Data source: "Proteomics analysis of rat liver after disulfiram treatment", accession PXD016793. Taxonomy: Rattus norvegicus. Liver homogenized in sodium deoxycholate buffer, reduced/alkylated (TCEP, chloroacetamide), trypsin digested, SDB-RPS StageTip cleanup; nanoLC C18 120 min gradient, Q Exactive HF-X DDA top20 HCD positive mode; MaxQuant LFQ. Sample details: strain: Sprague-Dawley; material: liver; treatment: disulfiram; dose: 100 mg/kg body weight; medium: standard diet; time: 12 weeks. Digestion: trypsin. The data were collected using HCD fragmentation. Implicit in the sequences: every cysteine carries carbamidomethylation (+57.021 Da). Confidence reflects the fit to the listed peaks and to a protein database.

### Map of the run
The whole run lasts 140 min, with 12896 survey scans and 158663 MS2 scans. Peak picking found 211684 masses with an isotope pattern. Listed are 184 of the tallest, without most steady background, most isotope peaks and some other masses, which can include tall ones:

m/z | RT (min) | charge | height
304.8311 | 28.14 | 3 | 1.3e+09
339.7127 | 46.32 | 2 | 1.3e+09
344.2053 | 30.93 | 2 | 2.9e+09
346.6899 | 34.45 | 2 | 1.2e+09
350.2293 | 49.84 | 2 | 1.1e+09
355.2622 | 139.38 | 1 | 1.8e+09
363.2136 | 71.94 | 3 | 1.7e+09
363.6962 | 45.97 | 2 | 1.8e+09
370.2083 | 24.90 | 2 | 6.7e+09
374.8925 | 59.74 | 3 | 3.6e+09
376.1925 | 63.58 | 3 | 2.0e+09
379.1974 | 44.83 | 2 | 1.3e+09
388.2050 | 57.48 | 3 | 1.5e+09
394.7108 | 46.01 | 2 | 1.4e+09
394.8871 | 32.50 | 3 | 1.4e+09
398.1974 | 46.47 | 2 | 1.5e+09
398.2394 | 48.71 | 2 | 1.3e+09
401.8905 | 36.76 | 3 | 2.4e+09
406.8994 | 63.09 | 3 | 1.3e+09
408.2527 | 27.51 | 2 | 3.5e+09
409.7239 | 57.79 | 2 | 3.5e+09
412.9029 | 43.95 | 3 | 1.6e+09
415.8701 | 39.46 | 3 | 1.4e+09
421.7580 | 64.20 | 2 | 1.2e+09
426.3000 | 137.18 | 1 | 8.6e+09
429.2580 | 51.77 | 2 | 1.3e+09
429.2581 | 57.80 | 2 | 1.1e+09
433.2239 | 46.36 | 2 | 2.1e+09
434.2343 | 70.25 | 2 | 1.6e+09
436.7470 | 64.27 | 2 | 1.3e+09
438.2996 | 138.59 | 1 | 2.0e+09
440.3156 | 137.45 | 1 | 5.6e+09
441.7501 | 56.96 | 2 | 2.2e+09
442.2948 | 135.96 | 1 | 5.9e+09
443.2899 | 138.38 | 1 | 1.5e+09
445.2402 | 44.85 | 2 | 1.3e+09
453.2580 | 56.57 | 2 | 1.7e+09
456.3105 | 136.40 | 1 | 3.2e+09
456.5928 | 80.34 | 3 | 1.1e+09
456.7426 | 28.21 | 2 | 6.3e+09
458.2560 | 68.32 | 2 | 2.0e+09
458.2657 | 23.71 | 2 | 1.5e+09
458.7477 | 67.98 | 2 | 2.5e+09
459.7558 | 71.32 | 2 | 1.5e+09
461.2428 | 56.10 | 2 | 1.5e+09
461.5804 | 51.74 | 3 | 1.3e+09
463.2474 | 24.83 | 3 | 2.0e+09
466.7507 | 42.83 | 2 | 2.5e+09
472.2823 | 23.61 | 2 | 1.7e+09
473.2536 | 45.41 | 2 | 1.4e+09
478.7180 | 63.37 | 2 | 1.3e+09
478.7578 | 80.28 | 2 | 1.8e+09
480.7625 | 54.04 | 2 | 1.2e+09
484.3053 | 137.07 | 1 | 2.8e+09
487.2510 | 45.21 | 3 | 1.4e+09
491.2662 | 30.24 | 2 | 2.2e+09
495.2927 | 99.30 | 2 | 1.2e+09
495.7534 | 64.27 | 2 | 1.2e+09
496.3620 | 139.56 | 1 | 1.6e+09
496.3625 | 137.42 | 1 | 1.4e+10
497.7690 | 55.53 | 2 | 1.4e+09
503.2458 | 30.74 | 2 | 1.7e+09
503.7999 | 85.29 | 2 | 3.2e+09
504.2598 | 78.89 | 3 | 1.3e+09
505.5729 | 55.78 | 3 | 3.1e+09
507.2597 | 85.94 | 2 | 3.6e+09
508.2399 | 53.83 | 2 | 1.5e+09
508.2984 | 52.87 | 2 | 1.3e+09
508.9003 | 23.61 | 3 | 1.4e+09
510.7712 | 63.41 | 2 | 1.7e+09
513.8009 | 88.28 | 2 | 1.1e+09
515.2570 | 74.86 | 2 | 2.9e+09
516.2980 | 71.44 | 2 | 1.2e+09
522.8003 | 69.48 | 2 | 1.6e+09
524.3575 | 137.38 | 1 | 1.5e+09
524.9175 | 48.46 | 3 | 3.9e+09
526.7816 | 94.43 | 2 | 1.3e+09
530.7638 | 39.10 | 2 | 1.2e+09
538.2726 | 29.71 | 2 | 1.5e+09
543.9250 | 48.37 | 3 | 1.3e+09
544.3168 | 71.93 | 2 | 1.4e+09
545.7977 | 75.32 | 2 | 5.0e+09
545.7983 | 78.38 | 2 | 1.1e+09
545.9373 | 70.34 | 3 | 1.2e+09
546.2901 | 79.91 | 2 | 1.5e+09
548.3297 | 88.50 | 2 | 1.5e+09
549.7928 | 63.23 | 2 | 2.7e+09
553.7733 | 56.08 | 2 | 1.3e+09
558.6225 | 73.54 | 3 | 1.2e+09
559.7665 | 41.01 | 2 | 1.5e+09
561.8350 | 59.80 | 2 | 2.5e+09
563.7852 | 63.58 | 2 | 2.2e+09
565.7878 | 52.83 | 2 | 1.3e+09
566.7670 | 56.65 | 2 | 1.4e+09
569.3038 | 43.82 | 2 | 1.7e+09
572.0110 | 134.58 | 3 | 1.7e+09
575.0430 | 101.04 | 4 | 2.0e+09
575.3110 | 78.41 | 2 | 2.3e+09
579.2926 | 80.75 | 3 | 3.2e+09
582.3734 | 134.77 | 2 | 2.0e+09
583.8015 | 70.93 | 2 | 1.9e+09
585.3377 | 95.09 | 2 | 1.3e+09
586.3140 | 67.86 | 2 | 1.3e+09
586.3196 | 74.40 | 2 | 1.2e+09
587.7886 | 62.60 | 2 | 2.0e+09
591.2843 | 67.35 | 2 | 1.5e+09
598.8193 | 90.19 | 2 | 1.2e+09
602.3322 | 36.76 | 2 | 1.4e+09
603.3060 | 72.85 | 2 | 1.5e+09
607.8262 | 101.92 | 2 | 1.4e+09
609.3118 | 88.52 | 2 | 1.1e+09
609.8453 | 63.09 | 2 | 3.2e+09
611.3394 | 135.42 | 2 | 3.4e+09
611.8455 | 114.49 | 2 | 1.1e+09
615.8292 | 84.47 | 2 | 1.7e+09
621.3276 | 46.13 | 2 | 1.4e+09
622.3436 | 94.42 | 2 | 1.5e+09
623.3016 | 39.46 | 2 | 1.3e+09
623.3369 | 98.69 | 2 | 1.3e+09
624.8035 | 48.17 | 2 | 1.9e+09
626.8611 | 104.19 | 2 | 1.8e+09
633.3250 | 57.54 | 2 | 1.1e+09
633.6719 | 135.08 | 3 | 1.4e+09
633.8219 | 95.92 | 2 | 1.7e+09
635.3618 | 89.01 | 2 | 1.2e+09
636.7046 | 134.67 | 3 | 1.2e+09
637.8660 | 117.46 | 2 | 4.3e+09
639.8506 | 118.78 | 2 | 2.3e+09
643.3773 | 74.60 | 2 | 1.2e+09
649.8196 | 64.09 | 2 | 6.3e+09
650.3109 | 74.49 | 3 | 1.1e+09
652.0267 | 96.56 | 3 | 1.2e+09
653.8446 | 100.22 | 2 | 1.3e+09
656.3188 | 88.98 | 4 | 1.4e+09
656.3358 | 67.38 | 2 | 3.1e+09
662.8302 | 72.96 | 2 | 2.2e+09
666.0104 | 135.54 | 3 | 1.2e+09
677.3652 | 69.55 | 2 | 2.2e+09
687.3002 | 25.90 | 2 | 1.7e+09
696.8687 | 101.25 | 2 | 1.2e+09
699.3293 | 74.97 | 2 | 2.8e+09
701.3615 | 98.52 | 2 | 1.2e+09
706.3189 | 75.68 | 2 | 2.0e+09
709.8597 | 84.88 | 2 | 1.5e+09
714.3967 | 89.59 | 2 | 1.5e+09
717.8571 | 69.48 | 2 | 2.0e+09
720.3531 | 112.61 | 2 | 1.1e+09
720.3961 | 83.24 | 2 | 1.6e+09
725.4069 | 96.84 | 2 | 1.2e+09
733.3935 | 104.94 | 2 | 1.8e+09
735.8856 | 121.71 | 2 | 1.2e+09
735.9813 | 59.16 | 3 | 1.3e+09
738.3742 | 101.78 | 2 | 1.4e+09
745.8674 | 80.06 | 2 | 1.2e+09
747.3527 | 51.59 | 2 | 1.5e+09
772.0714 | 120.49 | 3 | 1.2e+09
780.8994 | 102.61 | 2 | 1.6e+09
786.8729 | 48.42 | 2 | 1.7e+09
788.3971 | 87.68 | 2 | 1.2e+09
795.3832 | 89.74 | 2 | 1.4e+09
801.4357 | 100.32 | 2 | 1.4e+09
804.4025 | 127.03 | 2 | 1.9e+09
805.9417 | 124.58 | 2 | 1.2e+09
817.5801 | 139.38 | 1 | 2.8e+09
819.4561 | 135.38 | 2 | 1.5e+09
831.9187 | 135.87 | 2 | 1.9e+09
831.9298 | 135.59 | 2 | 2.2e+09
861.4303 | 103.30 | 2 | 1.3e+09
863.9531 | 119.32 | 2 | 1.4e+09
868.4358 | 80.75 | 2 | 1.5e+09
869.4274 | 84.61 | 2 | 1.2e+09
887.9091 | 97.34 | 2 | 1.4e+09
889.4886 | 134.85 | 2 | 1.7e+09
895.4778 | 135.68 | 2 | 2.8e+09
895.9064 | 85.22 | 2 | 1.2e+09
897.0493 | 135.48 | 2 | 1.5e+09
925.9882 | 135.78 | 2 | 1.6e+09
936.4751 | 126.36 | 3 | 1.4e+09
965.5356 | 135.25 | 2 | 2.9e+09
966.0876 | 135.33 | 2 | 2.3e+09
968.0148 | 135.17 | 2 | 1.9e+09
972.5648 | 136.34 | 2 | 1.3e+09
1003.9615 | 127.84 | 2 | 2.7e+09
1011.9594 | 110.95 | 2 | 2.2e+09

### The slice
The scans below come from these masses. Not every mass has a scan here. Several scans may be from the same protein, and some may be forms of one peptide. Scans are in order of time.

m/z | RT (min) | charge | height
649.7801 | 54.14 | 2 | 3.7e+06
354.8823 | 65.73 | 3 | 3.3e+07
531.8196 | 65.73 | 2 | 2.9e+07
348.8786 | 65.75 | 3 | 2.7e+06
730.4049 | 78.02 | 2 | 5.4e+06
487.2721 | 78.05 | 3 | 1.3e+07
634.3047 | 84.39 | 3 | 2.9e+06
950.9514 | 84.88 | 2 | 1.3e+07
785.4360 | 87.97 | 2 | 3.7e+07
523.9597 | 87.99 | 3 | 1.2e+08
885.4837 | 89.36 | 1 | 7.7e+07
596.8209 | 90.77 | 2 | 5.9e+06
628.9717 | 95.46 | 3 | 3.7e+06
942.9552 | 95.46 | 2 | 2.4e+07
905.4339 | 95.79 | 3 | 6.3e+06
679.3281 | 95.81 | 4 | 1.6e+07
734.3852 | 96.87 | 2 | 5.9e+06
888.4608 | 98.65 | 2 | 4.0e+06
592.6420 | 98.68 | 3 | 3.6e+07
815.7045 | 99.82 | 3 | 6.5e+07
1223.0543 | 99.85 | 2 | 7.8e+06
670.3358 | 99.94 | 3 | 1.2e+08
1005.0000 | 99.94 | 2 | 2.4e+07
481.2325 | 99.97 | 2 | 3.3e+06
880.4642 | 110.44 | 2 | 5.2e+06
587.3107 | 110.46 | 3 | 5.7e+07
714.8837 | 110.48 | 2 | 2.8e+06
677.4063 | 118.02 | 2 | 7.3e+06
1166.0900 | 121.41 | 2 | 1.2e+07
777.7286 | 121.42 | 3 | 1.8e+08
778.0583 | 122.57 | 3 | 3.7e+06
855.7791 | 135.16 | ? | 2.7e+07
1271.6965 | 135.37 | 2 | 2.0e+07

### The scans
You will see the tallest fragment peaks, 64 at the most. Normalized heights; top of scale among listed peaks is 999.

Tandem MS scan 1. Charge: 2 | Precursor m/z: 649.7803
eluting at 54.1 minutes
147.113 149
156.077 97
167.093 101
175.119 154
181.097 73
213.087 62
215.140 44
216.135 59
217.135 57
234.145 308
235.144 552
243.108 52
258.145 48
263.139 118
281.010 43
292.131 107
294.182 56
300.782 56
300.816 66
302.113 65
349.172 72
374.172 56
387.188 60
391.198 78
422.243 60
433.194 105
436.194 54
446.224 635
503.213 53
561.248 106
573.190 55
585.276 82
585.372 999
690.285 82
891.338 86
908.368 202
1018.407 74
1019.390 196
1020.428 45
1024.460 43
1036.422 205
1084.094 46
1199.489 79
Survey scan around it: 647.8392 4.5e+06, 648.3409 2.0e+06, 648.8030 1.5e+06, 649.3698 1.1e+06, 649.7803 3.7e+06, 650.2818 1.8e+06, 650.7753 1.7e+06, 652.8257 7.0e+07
Assigned peaks:
- 147.113: y1
- 213.087: int DP
- 216.135: y2-H2O
- 234.145: y2
- 235.144: a2
- 263.139: b2
- 292.131: int YQ
- 349.172: y3
- 374.172: b3-NH3
- 391.198: b3
- 446.224: y4
- 561.248: y5
- 891.338: y7-NH3
- 908.368: y7
- 1018.407: y8-H2O
- 1019.390: y8-NH3
- 1036.422: y8
- 1199.489: y9
Top candidate: VYQW[+31.9898]EDPDSK [90%]
From: Fatty acid synthase (Fasn, P12785)

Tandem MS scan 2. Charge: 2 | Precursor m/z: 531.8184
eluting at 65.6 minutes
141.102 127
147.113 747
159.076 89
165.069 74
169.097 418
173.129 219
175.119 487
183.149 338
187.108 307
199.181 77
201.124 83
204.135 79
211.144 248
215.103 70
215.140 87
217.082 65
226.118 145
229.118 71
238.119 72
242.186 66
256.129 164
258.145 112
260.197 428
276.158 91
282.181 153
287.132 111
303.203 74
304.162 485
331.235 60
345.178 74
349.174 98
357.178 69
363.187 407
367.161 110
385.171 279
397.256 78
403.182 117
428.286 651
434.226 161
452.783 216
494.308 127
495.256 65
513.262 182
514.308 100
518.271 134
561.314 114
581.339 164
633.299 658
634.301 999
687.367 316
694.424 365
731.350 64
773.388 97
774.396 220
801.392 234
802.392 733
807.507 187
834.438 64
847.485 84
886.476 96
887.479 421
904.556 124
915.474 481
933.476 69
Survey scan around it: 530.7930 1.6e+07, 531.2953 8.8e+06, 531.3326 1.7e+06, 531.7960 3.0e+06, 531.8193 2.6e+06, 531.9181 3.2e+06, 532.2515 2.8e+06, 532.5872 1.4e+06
Assigned peaks:
- 147.113: y1
- 159.076: b2
- 238.119: b3-H2O
- 242.186: y2-H2O
- 256.129: b3
- 260.197: y2
- 397.256: y3
- 452.783: y8++
- 494.308: y4
- 581.339: y5
- 694.424: y6
- 807.507: y7
- 904.556: y8
Top candidate: GTPLISPHIK [99%]
From: Fatty acid synthase (Fasn, P12785)

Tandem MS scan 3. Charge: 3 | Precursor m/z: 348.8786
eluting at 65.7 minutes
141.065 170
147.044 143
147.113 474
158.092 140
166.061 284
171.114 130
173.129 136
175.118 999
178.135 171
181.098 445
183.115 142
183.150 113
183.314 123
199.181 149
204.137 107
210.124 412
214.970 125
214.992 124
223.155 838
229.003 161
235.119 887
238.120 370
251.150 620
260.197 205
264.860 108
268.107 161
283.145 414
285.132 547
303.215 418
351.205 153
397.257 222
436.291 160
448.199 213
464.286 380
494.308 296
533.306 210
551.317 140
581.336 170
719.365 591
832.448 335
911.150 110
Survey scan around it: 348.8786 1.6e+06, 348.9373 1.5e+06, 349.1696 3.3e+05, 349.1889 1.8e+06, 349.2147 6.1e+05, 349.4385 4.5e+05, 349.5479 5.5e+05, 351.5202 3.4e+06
Relative to scan 2, this peptide measures about 18.01 Da lighter. The peaks in common include that scan's y1, y2, y3, y4 and y5. Shifted by that mass: that scan's b2 to 141.065, b3 to 238.120.
Assigned peaks:
- 141.065: b2
- 147.113: y1
- 210.124: a3
- 238.120: b3
- 260.197: y2
- 351.205: b4
- 397.257: y3
- 436.291: a5
- 464.286: b5
- 494.308: y4
- 533.306: b6-H2O
- 551.317: b6
- 581.336: y5
Top candidate: GT[-18.0106]PLISPHIK [75%]; or anything else [25%]
From: Fatty acid synthase (Fasn, P12785), if the peptide is right

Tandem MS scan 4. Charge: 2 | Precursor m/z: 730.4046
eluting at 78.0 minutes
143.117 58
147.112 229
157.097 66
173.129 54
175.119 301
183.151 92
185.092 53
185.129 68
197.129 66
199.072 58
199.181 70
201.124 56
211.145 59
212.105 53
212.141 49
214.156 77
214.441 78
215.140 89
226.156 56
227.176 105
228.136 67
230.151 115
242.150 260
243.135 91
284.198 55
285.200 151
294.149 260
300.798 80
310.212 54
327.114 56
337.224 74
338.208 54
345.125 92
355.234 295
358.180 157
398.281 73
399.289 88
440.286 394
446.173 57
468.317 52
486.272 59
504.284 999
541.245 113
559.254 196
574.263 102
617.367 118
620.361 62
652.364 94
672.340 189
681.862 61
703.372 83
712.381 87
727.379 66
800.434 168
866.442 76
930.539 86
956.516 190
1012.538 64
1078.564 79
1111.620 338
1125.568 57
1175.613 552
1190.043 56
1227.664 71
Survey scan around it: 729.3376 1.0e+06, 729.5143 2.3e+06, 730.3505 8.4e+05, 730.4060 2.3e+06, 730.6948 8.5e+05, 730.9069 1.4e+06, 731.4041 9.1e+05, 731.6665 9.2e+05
Assigned peaks:
- 147.112: y1
- 157.097: b2
- 230.151: y2-CH4SO
- 294.149: y2
- 358.180: int PLM[+15.9949]
- 440.286: y4-CH4SO
- 486.272: y4-H2O
- 504.284: y4
- 559.254: int PSCTI
- 617.367: y5
- 620.361: y11-CH4SO++
- 652.364: y11++
- 672.340: int PSCTII
- 956.516: b9
- 1078.564: y9
- 1111.620: y10-CH4SO
- 1175.613: y10
Top candidate: GVKPSCTIIPLM[+15.9949]K [99%]
From: Fatty acid synthase (Fasn, P12785)

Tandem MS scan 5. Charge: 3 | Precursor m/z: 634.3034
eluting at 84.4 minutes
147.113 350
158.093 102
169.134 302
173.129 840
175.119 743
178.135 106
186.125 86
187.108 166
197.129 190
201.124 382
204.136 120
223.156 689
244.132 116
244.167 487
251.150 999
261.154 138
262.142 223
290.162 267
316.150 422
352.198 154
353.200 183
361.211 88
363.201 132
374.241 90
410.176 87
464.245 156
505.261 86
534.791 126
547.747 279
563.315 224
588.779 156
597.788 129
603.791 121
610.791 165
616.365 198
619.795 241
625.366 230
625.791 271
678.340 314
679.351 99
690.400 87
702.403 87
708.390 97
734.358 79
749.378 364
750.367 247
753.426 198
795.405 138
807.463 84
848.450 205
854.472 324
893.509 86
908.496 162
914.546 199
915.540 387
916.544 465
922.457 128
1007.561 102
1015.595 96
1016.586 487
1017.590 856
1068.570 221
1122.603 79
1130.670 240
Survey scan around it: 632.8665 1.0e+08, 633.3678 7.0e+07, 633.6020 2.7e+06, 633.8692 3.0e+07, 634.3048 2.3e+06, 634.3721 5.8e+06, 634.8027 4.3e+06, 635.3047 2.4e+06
Assigned peaks:
- 158.093: y1-NH3
- 175.119: y1
- 363.201: y3
- 410.176: b3
- 464.245: y4
- 563.315: y5
- 678.340: y6
- 749.378: y7
- 848.450: y8
Top candidate: VYM[+15.9949]LEGDTQVADVTTSR [90%]
From: Fatty acid synthase (Fasn, P12785)
Another precursor seems to contribute: HLTPVTLELGGK, charge 2, m/z 632.87; its peaks: y1 147.113, y2 204.136, b2 251.150, y3 261.154, b3 352.198, y4 374.241, y6 616.365

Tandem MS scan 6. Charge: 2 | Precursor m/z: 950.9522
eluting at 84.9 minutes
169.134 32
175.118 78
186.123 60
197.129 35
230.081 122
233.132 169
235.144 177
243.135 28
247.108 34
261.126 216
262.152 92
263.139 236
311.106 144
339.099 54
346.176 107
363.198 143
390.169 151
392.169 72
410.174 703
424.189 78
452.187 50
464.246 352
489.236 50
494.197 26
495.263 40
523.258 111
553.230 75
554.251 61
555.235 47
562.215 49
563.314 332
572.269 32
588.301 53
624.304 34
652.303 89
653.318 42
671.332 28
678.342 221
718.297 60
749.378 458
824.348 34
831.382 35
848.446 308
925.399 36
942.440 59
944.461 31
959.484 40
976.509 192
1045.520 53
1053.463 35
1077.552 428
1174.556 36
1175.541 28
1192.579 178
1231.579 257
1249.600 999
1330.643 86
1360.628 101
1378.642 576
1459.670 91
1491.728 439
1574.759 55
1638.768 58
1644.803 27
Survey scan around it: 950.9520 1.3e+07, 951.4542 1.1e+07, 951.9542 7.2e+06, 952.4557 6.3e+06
The same neutral mass as scan 5, at another charge and at about the same time. Shared peaks include that scan's b3, y1, y3, y4, y5, y6, y7 and y8.
Assigned peaks:
- 175.118: y1
- 233.132: int M[+15.9949]L-CO
- 235.144: a2
- 243.135: int LE
- 261.126: int M[+15.9949]L
- 262.152: y2
- 263.139: b2
- 311.106: int YM[+15.9949]
- 346.176: y3-NH3
- 363.198: y3
- 390.169: int M[+15.9949]LE
- 410.174: b3
- 424.189: int YM[+15.9949]L
- 464.246: y4
- 495.263: a4
- 523.258: b4
- 553.230: int YM[+15.9949]LE
- 563.314: y5
- 588.301: b5-CH4SO
- 624.304: a5
- 652.303: b5
- 678.342: y6
- 749.378: y7
- 824.348: b7
- 848.446: y8
- 925.399: b8
- 942.440: precursor-NH3++
- 959.484: y9-NH3
- 976.509: y9
- 1053.463: b9
- 1077.552: y10
- 1192.579: y11
- 1231.579: y12-H2O
- 1249.600: y12
- 1360.628: y13-H2O
- 1378.642: y13
- 1491.728: y14
- 1574.759: y15-CH4SO
- 1638.768: y15
Top candidate: VYM[+15.9949]LEGDTQVADVTTSR [99%]
From: Fatty acid synthase (Fasn, P12785)

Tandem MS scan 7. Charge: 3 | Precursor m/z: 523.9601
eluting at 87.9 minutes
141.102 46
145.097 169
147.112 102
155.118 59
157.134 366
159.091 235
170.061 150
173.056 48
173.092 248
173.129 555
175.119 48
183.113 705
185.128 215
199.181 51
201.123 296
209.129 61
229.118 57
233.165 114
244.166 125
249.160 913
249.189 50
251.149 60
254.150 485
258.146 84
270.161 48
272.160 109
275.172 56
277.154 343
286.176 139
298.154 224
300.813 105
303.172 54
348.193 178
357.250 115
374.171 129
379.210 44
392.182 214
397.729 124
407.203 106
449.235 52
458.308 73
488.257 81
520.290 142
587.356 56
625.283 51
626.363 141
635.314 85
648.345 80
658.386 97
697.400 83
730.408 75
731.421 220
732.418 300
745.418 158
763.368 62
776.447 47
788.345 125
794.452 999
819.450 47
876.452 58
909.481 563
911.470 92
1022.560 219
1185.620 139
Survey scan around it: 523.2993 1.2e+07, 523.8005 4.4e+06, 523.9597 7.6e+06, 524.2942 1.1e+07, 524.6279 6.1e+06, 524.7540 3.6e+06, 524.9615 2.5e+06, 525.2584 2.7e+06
Assigned peaks:
- 145.097: int TA-CO
- 147.112: y1
- 157.134: int AI-CO
- 173.092: int TA
- 173.129: a2
- 183.113: b2-H2O
- 185.128: int AI
- 201.123: b2
- 229.118: int ID
- 244.166: a3
- 249.160: int IY-CO
- 251.149: int HL
- 254.150: b3-H2O
- 258.146: y2-NH3
- 272.160: b3
- 275.172: y2
- 277.154: int IY
- 286.176: int TAI
- 348.193: int AIY
- 379.210: int HLQ
- 392.182: int YID
- 397.729: y7++
- 407.203: int PATH
- 520.290: int PATHL
- 626.363: y5
- 648.345: b12++
- 697.400: y6
- 776.447: y7-H2O
- 794.452: y7
- 909.481: y8
- 1022.560: y9
- 1185.620: y10
Top candidate: VTAIYIDPATHLQK [99%]
From: Fatty acid synthase (Fasn, P12785)

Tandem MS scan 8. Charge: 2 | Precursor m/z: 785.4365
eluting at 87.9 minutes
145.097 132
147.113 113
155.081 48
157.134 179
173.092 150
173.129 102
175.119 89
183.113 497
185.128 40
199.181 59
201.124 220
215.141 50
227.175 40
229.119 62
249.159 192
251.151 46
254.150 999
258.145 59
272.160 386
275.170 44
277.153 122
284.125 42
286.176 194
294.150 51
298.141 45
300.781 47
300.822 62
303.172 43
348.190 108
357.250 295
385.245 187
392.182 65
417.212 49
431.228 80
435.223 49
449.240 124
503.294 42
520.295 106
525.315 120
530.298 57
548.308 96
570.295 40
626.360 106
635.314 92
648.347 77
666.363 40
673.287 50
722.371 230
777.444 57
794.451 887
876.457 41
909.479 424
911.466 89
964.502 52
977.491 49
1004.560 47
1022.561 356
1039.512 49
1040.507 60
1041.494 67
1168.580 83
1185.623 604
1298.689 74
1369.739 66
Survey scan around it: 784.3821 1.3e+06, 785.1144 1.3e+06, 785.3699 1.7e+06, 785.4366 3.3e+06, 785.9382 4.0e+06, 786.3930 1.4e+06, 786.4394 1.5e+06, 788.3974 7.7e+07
Same neutral mass as scan 7, in a different charge state and at about the same time. Shared peaks include scan 7's b12++, y1, y2, y5, y7, y8, y9 and y10.
Assigned peaks:
- 145.097: int TA-CO
- 147.113: y1
- 155.081: int TA-H2O
- 157.134: int AI-CO
- 173.092: int TA
- 173.129: a2
- 183.113: b2-H2O
- 185.128: int AI
- 201.124: b2
- 229.119: int ID
- 249.159: int IY-CO
- 251.151: int HL
- 254.150: b3-H2O
- 258.145: y2-NH3
- 272.160: b3
- 275.170: y2
- 277.153: int IY
- 284.125: int DPA
- 286.176: int TAI
- 348.190: int AIY
- 357.250: a4
- 385.245: b4
- 392.182: int YID
- 449.240: int TAIY
- 525.315: y4
- 530.298: b5-H2O
- 548.308: b5
- 626.360: y5
- 648.347: b12++
- 794.451: y7
- 909.479: y8
- 1004.560: y9-H2O
- 1022.561: y9
- 1185.623: y10
- 1369.739: y12
Top candidate: VTAIYIDPATHLQK [99%]
From: Fatty acid synthase (Fasn, P12785)

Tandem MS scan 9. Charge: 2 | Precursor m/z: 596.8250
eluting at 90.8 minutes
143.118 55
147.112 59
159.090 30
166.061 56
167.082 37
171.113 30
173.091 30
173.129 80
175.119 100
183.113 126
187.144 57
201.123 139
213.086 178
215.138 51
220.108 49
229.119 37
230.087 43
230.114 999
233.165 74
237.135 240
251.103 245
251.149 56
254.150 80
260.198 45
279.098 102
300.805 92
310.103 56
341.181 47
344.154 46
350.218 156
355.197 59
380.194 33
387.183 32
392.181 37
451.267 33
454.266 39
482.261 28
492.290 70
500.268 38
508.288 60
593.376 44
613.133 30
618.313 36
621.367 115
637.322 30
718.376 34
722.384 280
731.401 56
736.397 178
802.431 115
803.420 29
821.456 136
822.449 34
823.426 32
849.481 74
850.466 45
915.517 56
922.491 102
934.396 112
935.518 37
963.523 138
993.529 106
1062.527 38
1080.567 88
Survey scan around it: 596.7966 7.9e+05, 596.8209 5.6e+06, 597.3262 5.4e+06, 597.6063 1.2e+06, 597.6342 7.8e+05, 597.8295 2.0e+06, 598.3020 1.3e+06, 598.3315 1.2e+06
Assigned peaks:
- 213.086: y2-NH3
- 230.114: y2
- 237.135: b2
- 344.154: y3
- 350.218: b3
- 451.267: b4
- 482.261: b9++
- 508.288: b5
- 593.376: a6
- 621.367: b6
- 736.397: b7
- 849.481: b8
- 963.523: b9
Top candidate: VHLTGIDINPN [90%]
From: Fatty acid synthase (Fasn, P12785)

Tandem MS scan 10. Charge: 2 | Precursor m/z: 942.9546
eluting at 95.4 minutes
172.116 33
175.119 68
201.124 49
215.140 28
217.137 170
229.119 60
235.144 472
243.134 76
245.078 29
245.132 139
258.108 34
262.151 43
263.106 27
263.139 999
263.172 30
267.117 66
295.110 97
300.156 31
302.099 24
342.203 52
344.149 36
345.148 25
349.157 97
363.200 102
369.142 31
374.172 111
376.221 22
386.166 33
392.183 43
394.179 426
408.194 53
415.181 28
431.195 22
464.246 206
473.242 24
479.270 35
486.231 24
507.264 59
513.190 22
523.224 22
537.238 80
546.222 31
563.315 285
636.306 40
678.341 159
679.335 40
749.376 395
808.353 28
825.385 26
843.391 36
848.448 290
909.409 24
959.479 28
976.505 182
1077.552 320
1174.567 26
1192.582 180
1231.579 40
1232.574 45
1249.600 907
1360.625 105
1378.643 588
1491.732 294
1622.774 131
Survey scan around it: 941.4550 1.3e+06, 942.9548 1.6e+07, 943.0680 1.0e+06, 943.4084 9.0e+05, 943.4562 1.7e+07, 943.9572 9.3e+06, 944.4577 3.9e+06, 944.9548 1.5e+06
Compared with scan 5, the neutral mass is about 15.99 Da lighter. Shared peaks include that scan's y1, y3, y4, y5, y6, y7 and y8. Shifted by that mass: that scan's b3 to 394.179.
Assigned peaks:
- 175.119: y1
- 201.124: int VT
- 215.140: int LE-CO
- 217.137: int ML-CO
- 235.144: a2
- 243.134: int LE
- 245.132: int ML
- 262.151: y2
- 263.139: b2
- 267.117: int YM-CO
- 295.110: int YM
- 300.156: int LEG
- 302.099: int EGD
- 363.200: y3
- 374.172: int MLE
- 394.179: b3
- 408.194: int YML
- 415.181: int LEGD
- 431.195: int MLEG
- 464.246: y4
- 479.270: a4
- 507.264: b4
- 537.238: int YMLE
- 563.315: y5
- 636.306: b5
- 678.341: y6
- 749.376: y7
- 808.353: b7
- 848.448: y8
- 909.409: b8
- 959.479: y9-NH3
- 976.505: y9
- 1077.552: y10
- 1174.567: y11-H2O
- 1192.582: y11
- 1232.574: y12-NH3
- 1249.600: y12
- 1360.625: y13-H2O
- 1378.643: y13
- 1491.732: y14
- 1622.774: y15
Top candidate: VYMLEGDTQVADVTTSR [99%]
From: Fatty acid synthase (Fasn, P12785)

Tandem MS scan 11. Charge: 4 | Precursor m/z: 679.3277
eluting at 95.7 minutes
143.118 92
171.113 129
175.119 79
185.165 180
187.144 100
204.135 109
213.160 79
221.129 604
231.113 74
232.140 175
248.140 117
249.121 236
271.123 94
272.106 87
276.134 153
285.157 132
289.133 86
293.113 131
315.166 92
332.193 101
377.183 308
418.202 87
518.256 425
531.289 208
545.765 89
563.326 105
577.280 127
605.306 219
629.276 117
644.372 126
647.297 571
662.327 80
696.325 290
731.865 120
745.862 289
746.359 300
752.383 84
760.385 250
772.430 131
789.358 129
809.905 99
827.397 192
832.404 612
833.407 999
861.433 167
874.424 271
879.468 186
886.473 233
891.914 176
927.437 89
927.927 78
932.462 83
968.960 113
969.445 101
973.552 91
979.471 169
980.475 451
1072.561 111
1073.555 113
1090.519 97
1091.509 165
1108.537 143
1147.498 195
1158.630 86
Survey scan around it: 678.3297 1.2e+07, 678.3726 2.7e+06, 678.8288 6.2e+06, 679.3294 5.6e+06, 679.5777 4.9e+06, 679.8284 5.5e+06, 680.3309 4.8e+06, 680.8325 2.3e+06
Assigned peaks:
- 204.135: y2
- 285.157: int QGV
- 315.166: y3-NH3
- 332.193: y3
- 518.256: y5
- 605.306: b5
- 647.297: y6
- 662.327: y12++
- 696.325: b12++
- 745.862: b13++
- 746.359: y14-NH3++
- 760.385: y7
- 827.397: b14++
- 861.433: y8
- 891.914: b15++
- 927.437: b16++
- 932.462: y9
- 968.960: b17-H2O++
- 969.445: b17-NH3++
- 1090.519: b19-NH3++
Top candidate: LRGYDYGPHFQGVYEATLEGEQGK [90%]
From: Fatty acid synthase (Fasn, P12785)

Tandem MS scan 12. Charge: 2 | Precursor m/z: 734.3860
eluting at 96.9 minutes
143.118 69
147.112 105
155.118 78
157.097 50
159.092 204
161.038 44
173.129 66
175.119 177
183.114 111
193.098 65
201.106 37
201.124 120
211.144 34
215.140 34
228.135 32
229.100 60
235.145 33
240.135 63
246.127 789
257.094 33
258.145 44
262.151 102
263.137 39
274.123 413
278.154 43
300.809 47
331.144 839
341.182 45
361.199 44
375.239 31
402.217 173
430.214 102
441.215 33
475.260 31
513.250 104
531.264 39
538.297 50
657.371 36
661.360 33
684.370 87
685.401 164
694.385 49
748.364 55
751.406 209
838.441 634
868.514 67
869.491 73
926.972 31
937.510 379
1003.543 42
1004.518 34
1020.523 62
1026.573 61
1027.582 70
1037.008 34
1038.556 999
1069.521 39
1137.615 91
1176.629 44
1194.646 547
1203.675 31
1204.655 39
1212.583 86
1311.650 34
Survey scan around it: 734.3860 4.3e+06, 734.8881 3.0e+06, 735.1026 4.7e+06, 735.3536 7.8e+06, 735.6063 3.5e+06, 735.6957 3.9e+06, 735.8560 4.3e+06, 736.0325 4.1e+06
Assigned peaks:
- 157.097: int GV
- 173.129: int VT-CO
- 175.119: y1
- 183.114: int VT-H2O
- 201.124: int VT
- 235.145: int VY-CO
- 240.135: int GVT-H2O
- 246.127: a2
- 258.145: int GVT
- 262.151: y2
- 263.137: int VY
- 274.123: b2
- 331.144: b3
- 375.239: y3
- 402.217: a4
- 430.214: b4
- 513.250: b5-H2O
- 531.264: b5
- 538.297: y4
- 694.385: y6
- 751.406: y7
- 838.441: y8
- 937.510: y9
- 1038.556: y10
- 1137.615: y11
- 1176.629: y12-H2O
- 1194.646: y12
Top candidate: CLGVTVSGGVYISR [99%]
From: Fatty acid synthase (Fasn, P12785)

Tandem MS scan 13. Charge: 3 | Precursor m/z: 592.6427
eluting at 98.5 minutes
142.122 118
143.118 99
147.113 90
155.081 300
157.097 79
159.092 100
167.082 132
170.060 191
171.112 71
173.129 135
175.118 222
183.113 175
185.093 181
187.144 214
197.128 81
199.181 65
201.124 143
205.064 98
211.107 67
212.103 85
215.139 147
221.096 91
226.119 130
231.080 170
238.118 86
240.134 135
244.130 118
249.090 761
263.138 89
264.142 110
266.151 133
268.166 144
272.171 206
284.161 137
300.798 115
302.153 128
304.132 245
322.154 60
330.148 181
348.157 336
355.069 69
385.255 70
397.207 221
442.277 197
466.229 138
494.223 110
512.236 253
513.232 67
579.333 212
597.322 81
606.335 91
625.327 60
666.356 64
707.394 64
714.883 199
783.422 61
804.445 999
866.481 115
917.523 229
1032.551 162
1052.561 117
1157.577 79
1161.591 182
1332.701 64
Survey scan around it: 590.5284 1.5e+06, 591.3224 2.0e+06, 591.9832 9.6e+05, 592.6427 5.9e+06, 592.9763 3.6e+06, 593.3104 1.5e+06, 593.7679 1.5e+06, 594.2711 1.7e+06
Assigned peaks:
- 143.118: int GL-CO
- 155.081: int PG
- 171.112: int GL
- 173.129: int TV-CO
- 175.118: y1
- 183.113: int TV-H2O
- 185.093: b2-CH4SO
- 197.128: int VP
- 201.124: int TV
- 221.096: a2
- 226.119: int PQ
- 231.080: b2-H2O
- 249.090: b2
- 268.166: int PGL
- 272.171: y2
- 284.161: b3-CH4SO
- 330.148: b3-H2O
- 348.157: b3
- 385.255: y3
- 397.207: int PGLE
- 442.277: y4
- 512.236: int PGLED
- 579.333: y5
- 666.356: y12++
- 707.394: y6
- 714.883: y13++
- 804.445: y7
- 917.523: y8
- 1032.551: y9
- 1161.591: y10
Top candidate: M[+15.9949]TVPGLEDLPQHGLPR [99%]
From: Fatty acid synthase (Fasn, P12785)

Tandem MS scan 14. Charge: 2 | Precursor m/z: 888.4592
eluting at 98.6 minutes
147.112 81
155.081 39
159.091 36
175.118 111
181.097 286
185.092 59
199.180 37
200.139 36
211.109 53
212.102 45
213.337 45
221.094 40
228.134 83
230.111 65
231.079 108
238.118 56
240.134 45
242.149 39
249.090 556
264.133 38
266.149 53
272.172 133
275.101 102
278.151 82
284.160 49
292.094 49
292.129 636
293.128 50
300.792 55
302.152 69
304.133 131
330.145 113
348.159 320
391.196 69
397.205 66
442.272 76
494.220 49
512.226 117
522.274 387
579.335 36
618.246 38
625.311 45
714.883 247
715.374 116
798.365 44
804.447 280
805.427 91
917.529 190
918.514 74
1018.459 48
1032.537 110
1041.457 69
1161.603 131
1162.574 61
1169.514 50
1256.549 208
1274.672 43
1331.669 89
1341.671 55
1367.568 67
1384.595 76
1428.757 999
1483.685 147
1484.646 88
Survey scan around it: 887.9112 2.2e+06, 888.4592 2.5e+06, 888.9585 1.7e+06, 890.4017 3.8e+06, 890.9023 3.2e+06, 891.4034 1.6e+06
Same neutral mass as scan 13, in a different charge state and at about the same time. Shared peaks include that scan's y1, y2, y4, y5, y7, y8, y10 and y13++.
Assigned peaks:
- 155.081: int PG
- 175.118: y1
- 185.092: b2-CH4SO
- 221.094: a2
- 231.079: b2-H2O
- 249.090: b2
- 272.172: y2
- 284.160: b3-CH4SO
- 330.145: b3-H2O
- 348.159: b3
- 397.205: int PGLE
- 442.272: y4
- 579.335: y5
- 714.883: y13++
- 804.447: y7
- 917.529: y8
- 1161.603: y10
- 1274.672: y11
- 1428.757: y13
Top candidate: M[+15.9949]TVPGLEDLPQHGLPR [99%]
From: Fatty acid synthase (Fasn, P12785)

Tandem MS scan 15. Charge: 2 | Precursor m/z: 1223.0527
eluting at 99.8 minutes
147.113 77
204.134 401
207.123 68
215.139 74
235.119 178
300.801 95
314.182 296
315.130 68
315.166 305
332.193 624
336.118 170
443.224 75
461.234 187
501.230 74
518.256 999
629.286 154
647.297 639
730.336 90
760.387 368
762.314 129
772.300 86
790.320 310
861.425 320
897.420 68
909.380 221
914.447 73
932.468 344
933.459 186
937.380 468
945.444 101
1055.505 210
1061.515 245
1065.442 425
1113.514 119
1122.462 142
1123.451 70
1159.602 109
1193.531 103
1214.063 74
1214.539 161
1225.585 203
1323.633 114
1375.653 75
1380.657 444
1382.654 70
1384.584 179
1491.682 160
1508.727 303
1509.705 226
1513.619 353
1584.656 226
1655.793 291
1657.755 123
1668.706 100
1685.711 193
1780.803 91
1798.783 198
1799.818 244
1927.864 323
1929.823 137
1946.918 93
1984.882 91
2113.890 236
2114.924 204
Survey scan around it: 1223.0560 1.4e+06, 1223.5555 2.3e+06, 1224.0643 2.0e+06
Relative to scan 11, the neutral mass is about 269.19 Da lighter. Shared peaks include that scan's y2, y3, y5, y6, y7, y8 and y9. Shifted by that mass: that scan's b5 to 336.118 (b3 here).
Assigned peaks:
- 147.113: y1
- 204.134: y2
- 207.123: int PH-CO
- 215.139: int TL
- 235.119: int PH
- 314.182: y3-H2O
- 315.130: int GEQ
- 315.166: y3-NH3
- 332.193: y3
- 336.118: b3
- 443.224: y4-H2O
- 461.234: y4
- 501.230: y5-NH3
- 518.256: y5
- 629.286: y6-H2O
- 647.297: y6
- 760.387: y7
- 762.314: a7
- 772.300: b7-H2O
- 790.320: b7
- 861.425: y8
- 914.447: y9-H2O
- 932.468: y9
- 937.380: b8
- 945.444: y17++
- 1055.505: y19++
- 1061.515: y10
- 1065.442: b9
- 1122.462: b10
- 1214.063: precursor-H2O++
- 1214.539: precursor-NH3++
- 1323.633: y12
- 1380.657: y13
- 1384.584: b12
- 1491.682: y14-NH3
- 1508.727: y14
- 1513.619: b13
- 1584.656: b14
- 1655.793: y15
- 1668.706: b15-NH3
- 1685.711: b15
- 1780.803: b16-H2O
- 1798.783: b16
- 1927.864: b17
- 1946.918: y18
- 1984.882: b18
- 2113.890: b19
Top candidate: GYDYGPHFQGVYEATLEGEQGK [99%]
From: Fatty acid synthase (Fasn, P12785)

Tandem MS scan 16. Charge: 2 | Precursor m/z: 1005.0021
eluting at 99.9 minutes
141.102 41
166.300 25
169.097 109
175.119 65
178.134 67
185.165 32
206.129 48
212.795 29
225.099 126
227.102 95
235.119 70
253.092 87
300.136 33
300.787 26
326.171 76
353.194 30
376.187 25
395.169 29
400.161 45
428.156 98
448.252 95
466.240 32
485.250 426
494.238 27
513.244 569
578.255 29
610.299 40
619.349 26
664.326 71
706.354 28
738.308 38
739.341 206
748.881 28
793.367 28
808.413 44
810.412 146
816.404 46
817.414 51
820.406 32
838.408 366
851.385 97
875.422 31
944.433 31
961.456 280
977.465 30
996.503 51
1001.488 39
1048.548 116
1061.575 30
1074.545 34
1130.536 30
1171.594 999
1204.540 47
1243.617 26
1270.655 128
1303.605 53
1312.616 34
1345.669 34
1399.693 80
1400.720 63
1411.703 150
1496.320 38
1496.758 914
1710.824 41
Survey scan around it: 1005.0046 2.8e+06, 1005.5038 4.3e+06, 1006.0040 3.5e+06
Assigned peaks:
- 141.102: int PA-CO
- 169.097: int PA
- 175.119: y1
- 225.099: int DH-CO
- 227.102: int PE
- 235.119: int HP
- 253.092: int DH
- 326.171: int PEV
- 376.187: b3
- 400.161: int FDH
- 448.252: y4
- 485.250: a4
- 513.244: b4
- 610.299: b5
- 664.326: y6
- 739.341: b6
- 748.881: y14++
- 793.367: y7
- 808.413: y15-H2O++
- 810.412: a7
- 817.414: y15++
- 820.406: b7-H2O
- 838.408: b7
- 944.433: y9-NH3
- 961.456: y9
- 1048.548: b9
- 1074.545: y10
- 1171.594: y11
- 1270.655: y12
- 1345.669: b12
- 1399.693: y13
- 1496.758: y14
Top candidate: LFDHPEVPIPAESESVSR [99%]
From: Fatty acid synthase (Fasn, P12785)

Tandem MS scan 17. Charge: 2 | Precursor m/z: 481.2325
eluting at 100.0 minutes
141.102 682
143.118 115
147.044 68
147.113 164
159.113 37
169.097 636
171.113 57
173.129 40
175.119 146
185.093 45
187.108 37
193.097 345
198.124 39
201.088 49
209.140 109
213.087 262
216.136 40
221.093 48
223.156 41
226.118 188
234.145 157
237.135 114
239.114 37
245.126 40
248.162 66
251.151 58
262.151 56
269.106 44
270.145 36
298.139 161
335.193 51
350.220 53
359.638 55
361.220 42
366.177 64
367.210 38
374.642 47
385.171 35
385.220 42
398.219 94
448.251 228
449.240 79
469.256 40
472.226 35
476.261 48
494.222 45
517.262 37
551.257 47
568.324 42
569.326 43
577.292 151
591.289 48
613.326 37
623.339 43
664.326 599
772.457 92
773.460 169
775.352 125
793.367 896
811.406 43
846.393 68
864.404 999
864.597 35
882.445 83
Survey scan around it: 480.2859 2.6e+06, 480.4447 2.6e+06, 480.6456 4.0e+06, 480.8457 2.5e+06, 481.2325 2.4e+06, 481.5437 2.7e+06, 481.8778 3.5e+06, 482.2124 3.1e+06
Against scan 16, this peptide measures about 1047.54 Da lighter. The two peak together, so the shorter may have broken off the longer in the ion source. The peaks in common include that scan's y1, y4, y6 and y7.
Assigned peaks:
- 141.102: a2
- 159.113: int SV-CO
- 169.097: b2
- 175.119: y1
- 187.108: int SV
- 201.088: int AE
- 245.126: y2-NH3
- 262.151: y2
- 270.145: a3
- 298.139: b3
- 361.220: y3
- 385.171: b4
- 448.251: y4
- 472.226: precursor-H2O++
- 577.292: y5
- 664.326: y6
- 775.352: y7-H2O
- 793.367: y7
- 846.393: y8-H2O
- 864.404: y8
Top candidate: PAESESVSR [99%]
From: Fatty acid synthase (Fasn, P12785)

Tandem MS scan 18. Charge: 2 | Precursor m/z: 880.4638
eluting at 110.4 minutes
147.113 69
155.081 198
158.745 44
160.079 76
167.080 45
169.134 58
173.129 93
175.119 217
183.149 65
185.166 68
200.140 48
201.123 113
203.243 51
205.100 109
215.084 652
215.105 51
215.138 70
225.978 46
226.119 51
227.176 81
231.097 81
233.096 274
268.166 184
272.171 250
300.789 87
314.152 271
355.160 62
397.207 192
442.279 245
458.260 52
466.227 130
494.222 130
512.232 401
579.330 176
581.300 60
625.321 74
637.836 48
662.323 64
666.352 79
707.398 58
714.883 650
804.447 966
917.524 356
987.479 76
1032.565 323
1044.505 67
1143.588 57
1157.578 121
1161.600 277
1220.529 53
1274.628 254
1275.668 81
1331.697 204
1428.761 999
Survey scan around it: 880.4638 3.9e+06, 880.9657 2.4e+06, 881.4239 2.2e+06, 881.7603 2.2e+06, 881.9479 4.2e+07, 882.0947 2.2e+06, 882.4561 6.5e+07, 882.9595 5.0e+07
Against scan 14, the neutral mass is about 15.99 Da lighter. Recurring here: that scan's y2, y4, y5, y7, y8, y10, y13 and y13++. Moved by the same mass: that scan's b2 to 233.096.
Assigned peaks:
- 155.081: int PG
- 173.129: int TV-CO
- 175.119: y1
- 201.123: int TV
- 205.100: a2
- 215.084: b2-H2O
- 226.119: int PQ
- 233.096: b2
- 268.166: int PGL
- 272.171: y2
- 314.152: b3-H2O
- 397.207: int PGLE
- 442.279: y4
- 512.232: int PGLED
- 579.330: y5
- 581.300: y10++
- 625.321: int PGLEDL
- 637.836: y11++
- 666.352: y12++
- 707.398: y6
- 714.883: y13++
- 804.447: y7
- 917.524: y8
- 1032.565: y9
- 1143.588: y10-H2O
- 1161.600: y10
- 1331.697: y12
- 1428.761: y13
Top candidate: MTVPGLEDLPQHGLPR [99%]
From: Fatty acid synthase (Fasn, P12785)

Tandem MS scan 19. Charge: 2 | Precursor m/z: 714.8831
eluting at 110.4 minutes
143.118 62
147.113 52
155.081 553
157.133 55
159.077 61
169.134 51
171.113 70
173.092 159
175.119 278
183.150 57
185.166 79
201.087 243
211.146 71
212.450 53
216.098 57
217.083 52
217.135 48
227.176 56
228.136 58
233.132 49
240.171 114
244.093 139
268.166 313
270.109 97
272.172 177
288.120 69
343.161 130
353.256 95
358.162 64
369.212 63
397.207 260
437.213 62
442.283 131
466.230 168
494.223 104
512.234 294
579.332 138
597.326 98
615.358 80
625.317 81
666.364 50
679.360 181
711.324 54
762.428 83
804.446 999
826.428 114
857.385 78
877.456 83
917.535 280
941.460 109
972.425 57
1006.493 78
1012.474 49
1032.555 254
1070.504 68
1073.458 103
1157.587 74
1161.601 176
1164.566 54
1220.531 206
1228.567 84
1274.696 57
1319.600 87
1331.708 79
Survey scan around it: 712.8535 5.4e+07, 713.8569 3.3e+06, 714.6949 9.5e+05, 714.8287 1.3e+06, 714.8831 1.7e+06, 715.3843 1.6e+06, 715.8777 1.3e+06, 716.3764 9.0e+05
Against scan 18, this peptide measures about 331.16 Da lighter. The two peak together, so the shorter may have broken off the longer in the ion source. Shared peaks include scan 18's y4, y5, y7, y8, y9, y10, y12 and y12++.
Assigned peaks:
- 143.118: int GL-CO
- 155.081: b2
- 171.113: int GL
- 175.119: y1
- 183.150: int LP-CO
- 211.146: int LP
- 240.171: a3
- 268.166: b3
- 272.172: y2
- 358.162: int LED
- 369.212: a4
- 397.207: b4
- 442.283: y4
- 494.223: b5-H2O
- 512.234: b5
- 579.332: y5
- 597.326: a6
- 625.317: b6
- 666.364: y12++
- 804.446: y7
- 917.535: y8
- 1032.555: y9
- 1157.587: b11
- 1161.601: y10
- 1274.696: y11
- 1331.708: y12
Top candidate: PGLEDLPQHGLPR [99%]
From: Fatty acid synthase (Fasn, P12785)

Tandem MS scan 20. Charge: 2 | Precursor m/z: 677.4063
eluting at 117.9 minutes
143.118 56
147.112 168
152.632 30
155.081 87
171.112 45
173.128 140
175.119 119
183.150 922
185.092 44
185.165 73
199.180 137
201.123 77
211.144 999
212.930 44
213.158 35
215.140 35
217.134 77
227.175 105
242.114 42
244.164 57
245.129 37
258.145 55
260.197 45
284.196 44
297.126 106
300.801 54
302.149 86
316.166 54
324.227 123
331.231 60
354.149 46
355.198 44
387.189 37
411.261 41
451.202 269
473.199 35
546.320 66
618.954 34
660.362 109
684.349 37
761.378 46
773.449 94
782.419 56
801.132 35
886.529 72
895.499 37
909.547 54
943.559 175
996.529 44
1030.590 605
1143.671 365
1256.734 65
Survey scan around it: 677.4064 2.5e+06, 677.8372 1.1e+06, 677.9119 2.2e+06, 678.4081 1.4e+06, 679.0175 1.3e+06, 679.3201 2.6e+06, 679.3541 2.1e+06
Assigned peaks:
- 143.118: int GL-CO
- 147.112: y1
- 171.112: int GL
- 173.128: int IS-CO
- 183.150: a2
- 199.180: int LI-CO
- 201.123: int IS
- 211.144: b2
- 227.175: int LI
- 258.145: int ISG
- 260.197: y2
- 284.196: int GLL
- 324.227: b3
- 331.231: y3
- 411.261: b4
- 546.320: y5
- 660.362: y6
- 773.449: y7
- 886.529: y8
- 943.559: y9
- 1030.590: y10
- 1143.671: y11
- 1256.734: y12
Top candidate: PLISGLLNSQALK [99%]
From: Fatty acid synthase (Fasn, P12785)

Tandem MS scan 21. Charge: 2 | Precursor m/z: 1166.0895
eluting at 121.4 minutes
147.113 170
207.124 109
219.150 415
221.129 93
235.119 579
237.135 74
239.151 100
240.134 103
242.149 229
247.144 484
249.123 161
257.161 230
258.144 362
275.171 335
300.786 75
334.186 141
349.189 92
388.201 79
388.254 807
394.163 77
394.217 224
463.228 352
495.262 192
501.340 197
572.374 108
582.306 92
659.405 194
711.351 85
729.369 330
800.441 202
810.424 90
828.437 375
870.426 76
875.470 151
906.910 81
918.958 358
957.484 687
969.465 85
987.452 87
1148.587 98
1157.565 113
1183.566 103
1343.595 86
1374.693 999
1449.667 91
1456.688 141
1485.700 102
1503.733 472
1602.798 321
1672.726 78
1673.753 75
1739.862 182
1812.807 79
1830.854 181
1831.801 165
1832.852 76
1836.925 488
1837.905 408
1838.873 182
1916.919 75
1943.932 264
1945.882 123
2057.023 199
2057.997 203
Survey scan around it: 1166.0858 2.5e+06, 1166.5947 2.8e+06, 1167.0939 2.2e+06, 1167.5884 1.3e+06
Assigned peaks:
- 147.113: y1
- 207.124: int PH-CO
- 219.150: a2
- 221.129: int FT-CO
- 235.119: int PH
- 237.135: int HV
- 242.149: int LQ
- 247.144: b2
- 249.123: int FT
- 257.161: y2-H2O
- 258.144: y2-NH3
- 275.171: y2
- 334.186: int PHV
- 388.254: y3
- 394.217: b3
- 463.228: int PHVE
- 495.262: b4
- 501.340: y4
- 572.374: y5
- 659.405: y6
- 711.351: b6-H2O
- 729.369: b6
- 800.441: a7
- 810.424: b7-H2O
- 828.437: b7
- 870.426: y15++
- 875.470: y8
- 906.910: b16-H2O++
- 918.958: y16++
- 957.484: b8
- 1148.587: y10
- 1157.565: precursor-NH3++
- 1183.566: b10
- 1343.595: b11
- 1374.693: y12
- 1456.688: b12
- 1485.700: y13-H2O
- 1503.733: y13
- 1602.798: y14
- 1739.862: y15
- 1812.807: b16-H2O
- 1830.854: b16
- 1836.925: y16
- 1943.932: b17
- 2057.023: b18
Top candidate: FVFTPHVEPECLSESAILQK [99%]
From: Fatty acid synthase (Fasn, P12785)

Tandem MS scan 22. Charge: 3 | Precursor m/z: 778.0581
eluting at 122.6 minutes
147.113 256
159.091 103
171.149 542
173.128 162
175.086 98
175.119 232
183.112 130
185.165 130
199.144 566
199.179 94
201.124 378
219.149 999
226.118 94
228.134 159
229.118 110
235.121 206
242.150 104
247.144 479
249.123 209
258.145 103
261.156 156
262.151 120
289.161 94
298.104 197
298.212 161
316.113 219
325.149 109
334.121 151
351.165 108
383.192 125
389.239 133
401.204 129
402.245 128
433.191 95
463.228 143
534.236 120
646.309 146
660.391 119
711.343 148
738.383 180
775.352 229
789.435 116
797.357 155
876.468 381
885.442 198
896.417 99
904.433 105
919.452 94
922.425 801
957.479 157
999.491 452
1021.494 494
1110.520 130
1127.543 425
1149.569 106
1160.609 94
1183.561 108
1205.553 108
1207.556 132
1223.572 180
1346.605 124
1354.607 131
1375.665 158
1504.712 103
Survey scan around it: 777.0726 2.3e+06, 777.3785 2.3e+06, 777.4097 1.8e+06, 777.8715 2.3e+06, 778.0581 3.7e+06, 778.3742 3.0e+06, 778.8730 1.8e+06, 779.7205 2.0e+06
Against scan 21, this peptide measures about 0.99 Da heavier. Recurring here: that scan's b2, b8, b10 and y1. Moved by the same mass: that scan's y3 to 389.239, y6 to 660.391, y8 to 876.468, y10 to 1149.569, y12 to 1375.665.
Assigned peaks:
- 147.113: y1
- 219.149: a2
- 247.144: b2
- 258.145: y2-H2O
- 298.212: int AIL
- 389.239: y3
- 401.204: int ESAI
- 463.228: int PHVE
- 660.391: y6
- 789.435: y7
- 876.468: y8
- 919.452: y16++
- 957.479: b8
- 1149.569: y10
- 1183.561: b10
- 1375.665: y12
- 1504.712: y13
Top candidate: FVFTPHVEPECLSESAILQ[+0.9840]K [98%]
From: Fatty acid synthase (Fasn, P12785)

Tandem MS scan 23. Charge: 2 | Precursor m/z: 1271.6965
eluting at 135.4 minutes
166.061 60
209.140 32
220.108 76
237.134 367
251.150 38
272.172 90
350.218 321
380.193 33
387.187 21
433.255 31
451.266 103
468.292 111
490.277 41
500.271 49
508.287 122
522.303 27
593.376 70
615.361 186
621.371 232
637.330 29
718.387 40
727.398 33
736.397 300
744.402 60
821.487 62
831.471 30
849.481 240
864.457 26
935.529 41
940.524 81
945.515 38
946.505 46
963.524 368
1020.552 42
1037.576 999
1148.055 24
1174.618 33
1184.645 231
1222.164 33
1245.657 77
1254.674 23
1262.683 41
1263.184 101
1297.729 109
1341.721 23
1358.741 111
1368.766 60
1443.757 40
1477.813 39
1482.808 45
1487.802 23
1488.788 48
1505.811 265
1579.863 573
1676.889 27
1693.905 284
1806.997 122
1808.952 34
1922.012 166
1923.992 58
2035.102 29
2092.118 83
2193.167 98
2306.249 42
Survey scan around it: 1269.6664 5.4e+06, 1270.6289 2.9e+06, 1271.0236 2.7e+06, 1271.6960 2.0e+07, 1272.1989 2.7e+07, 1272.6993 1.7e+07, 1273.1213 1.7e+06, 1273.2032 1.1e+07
Against scan 9, this peptide measures about 1349.74 Da heavier. The peaks in common include that scan's b2, b3, b4, b5, b6, b7, b8 and b9. Shifted by that mass: that scan's y2 to 1579.863 (y14 here), y3 to 1693.905 (y15 here).
Assigned peaks:
- 209.140: a2
- 237.134: b2
- 251.150: int HL
- 272.172: y2
- 350.218: b3
- 387.187: int TGID
- 433.255: b4-H2O
- 451.266: b4
- 468.292: y4
- 490.277: b5-H2O
- 508.287: b5
- 593.376: a6
- 615.361: y5
- 621.371: b6
- 718.387: b7-H2O
- 736.397: b7
- 744.402: y6
- 821.487: a8
- 831.471: b8-H2O
- 849.481: b8
- 935.529: a9
- 940.524: y8
- 945.515: b9-H2O
- 946.505: b9-NH3
- 963.524: b9
- 1020.552: y9-NH3
- 1037.576: y9
- 1174.618: b11
- 1184.645: y10
- 1222.164: y22++
- 1245.657: b12
- 1262.683: precursor-H2O++
- 1263.184: precursor-NH3++
- 1297.729: y11
- 1341.721: b13-NH3
- 1358.741: b13
- 1368.766: y12
- 1477.813: a14
- 1482.808: y13
- 1487.802: b14-H2O
- 1488.788: b14-NH3
- 1505.811: b14
- 1579.863: y14
- 1676.889: y15-NH3
- 1693.905: y15
- 1806.997: y16
- 1922.012: y17
- 2035.102: y18
- 2092.118: y19
- 2193.167: y20
- 2306.249: y21
Top candidate: VHLTGIDINPNALFPPVEFPVPR [99%]
From: Fatty acid synthase (Fasn, P12785)

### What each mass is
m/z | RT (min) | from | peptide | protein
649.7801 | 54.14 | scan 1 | VYQW[+31.9898]EDPDSK | Fasn
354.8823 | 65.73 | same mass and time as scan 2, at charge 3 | GTPLISPHIK | Fasn
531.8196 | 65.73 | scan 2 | GTPLISPHIK | Fasn
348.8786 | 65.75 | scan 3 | GT[-18.0106]PLISPHIK (uncertain) | Fasn, if the peptide is right
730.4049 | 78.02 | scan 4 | GVKPSCTIIPLM[+15.9949]K | Fasn
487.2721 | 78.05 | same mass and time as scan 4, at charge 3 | GVKPSCTIIPLM[+15.9949]K | Fasn
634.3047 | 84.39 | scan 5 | VYM[+15.9949]LEGDTQVADVTTSR | Fasn
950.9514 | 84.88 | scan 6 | VYM[+15.9949]LEGDTQVADVTTSR | Fasn
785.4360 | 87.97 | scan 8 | VTAIYIDPATHLQK | Fasn
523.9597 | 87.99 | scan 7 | VTAIYIDPATHLQK | Fasn
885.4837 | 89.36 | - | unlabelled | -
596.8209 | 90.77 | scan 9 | VHLTGIDINPN | Fasn
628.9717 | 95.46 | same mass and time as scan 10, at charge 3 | VYMLEGDTQVADVTTSR | Fasn
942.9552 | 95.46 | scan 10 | VYMLEGDTQVADVTTSR | Fasn
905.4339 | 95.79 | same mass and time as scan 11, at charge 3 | LRGYDYGPHFQGVYEATLEGEQGK | Fasn
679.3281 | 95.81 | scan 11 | LRGYDYGPHFQGVYEATLEGEQGK | Fasn
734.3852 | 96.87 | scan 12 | CLGVTVSGGVYISR | Fasn
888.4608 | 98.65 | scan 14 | M[+15.9949]TVPGLEDLPQHGLPR | Fasn
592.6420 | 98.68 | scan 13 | M[+15.9949]TVPGLEDLPQHGLPR | Fasn
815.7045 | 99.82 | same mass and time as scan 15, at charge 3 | GYDYGPHFQGVYEATLEGEQGK | Fasn
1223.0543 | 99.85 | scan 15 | GYDYGPHFQGVYEATLEGEQGK | Fasn
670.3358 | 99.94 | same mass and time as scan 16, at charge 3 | LFDHPEVPIPAESESVSR | Fasn
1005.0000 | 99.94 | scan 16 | LFDHPEVPIPAESESVSR | Fasn
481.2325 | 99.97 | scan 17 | PAESESVSR | Fasn
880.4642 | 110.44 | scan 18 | MTVPGLEDLPQHGLPR | Fasn
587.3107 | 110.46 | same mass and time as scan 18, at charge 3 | MTVPGLEDLPQHGLPR | Fasn
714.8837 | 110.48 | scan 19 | PGLEDLPQHGLPR | Fasn
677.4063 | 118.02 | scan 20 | PLISGLLNSQALK | Fasn
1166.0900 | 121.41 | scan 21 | FVFTPHVEPECLSESAILQK | Fasn
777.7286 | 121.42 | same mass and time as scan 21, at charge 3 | FVFTPHVEPECLSESAILQK | Fasn
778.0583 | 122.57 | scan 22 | FVFTPHVEPECLSESAILQ[+0.9840]K | Fasn
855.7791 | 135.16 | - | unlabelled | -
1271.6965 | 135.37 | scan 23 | VHLTGIDINPNALFPPVEFPVPR | Fasn

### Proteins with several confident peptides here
- Scans 1, 2, 4, 5, 6, 7, 8, 9, 10, 11, 12, 13, 14, 15, 16, 17, 18, 19, 20, 21, 22 and 23: 16 peptides of Fatty acid synthase (Fasn, P12785). These scans cover residues 774-786, 803-835, 958-985, 997-1020, 1053-1097, 1118-1137, 1160-1175 and 1208-1220 of its 2505 residues. Scan 3 may belong here too.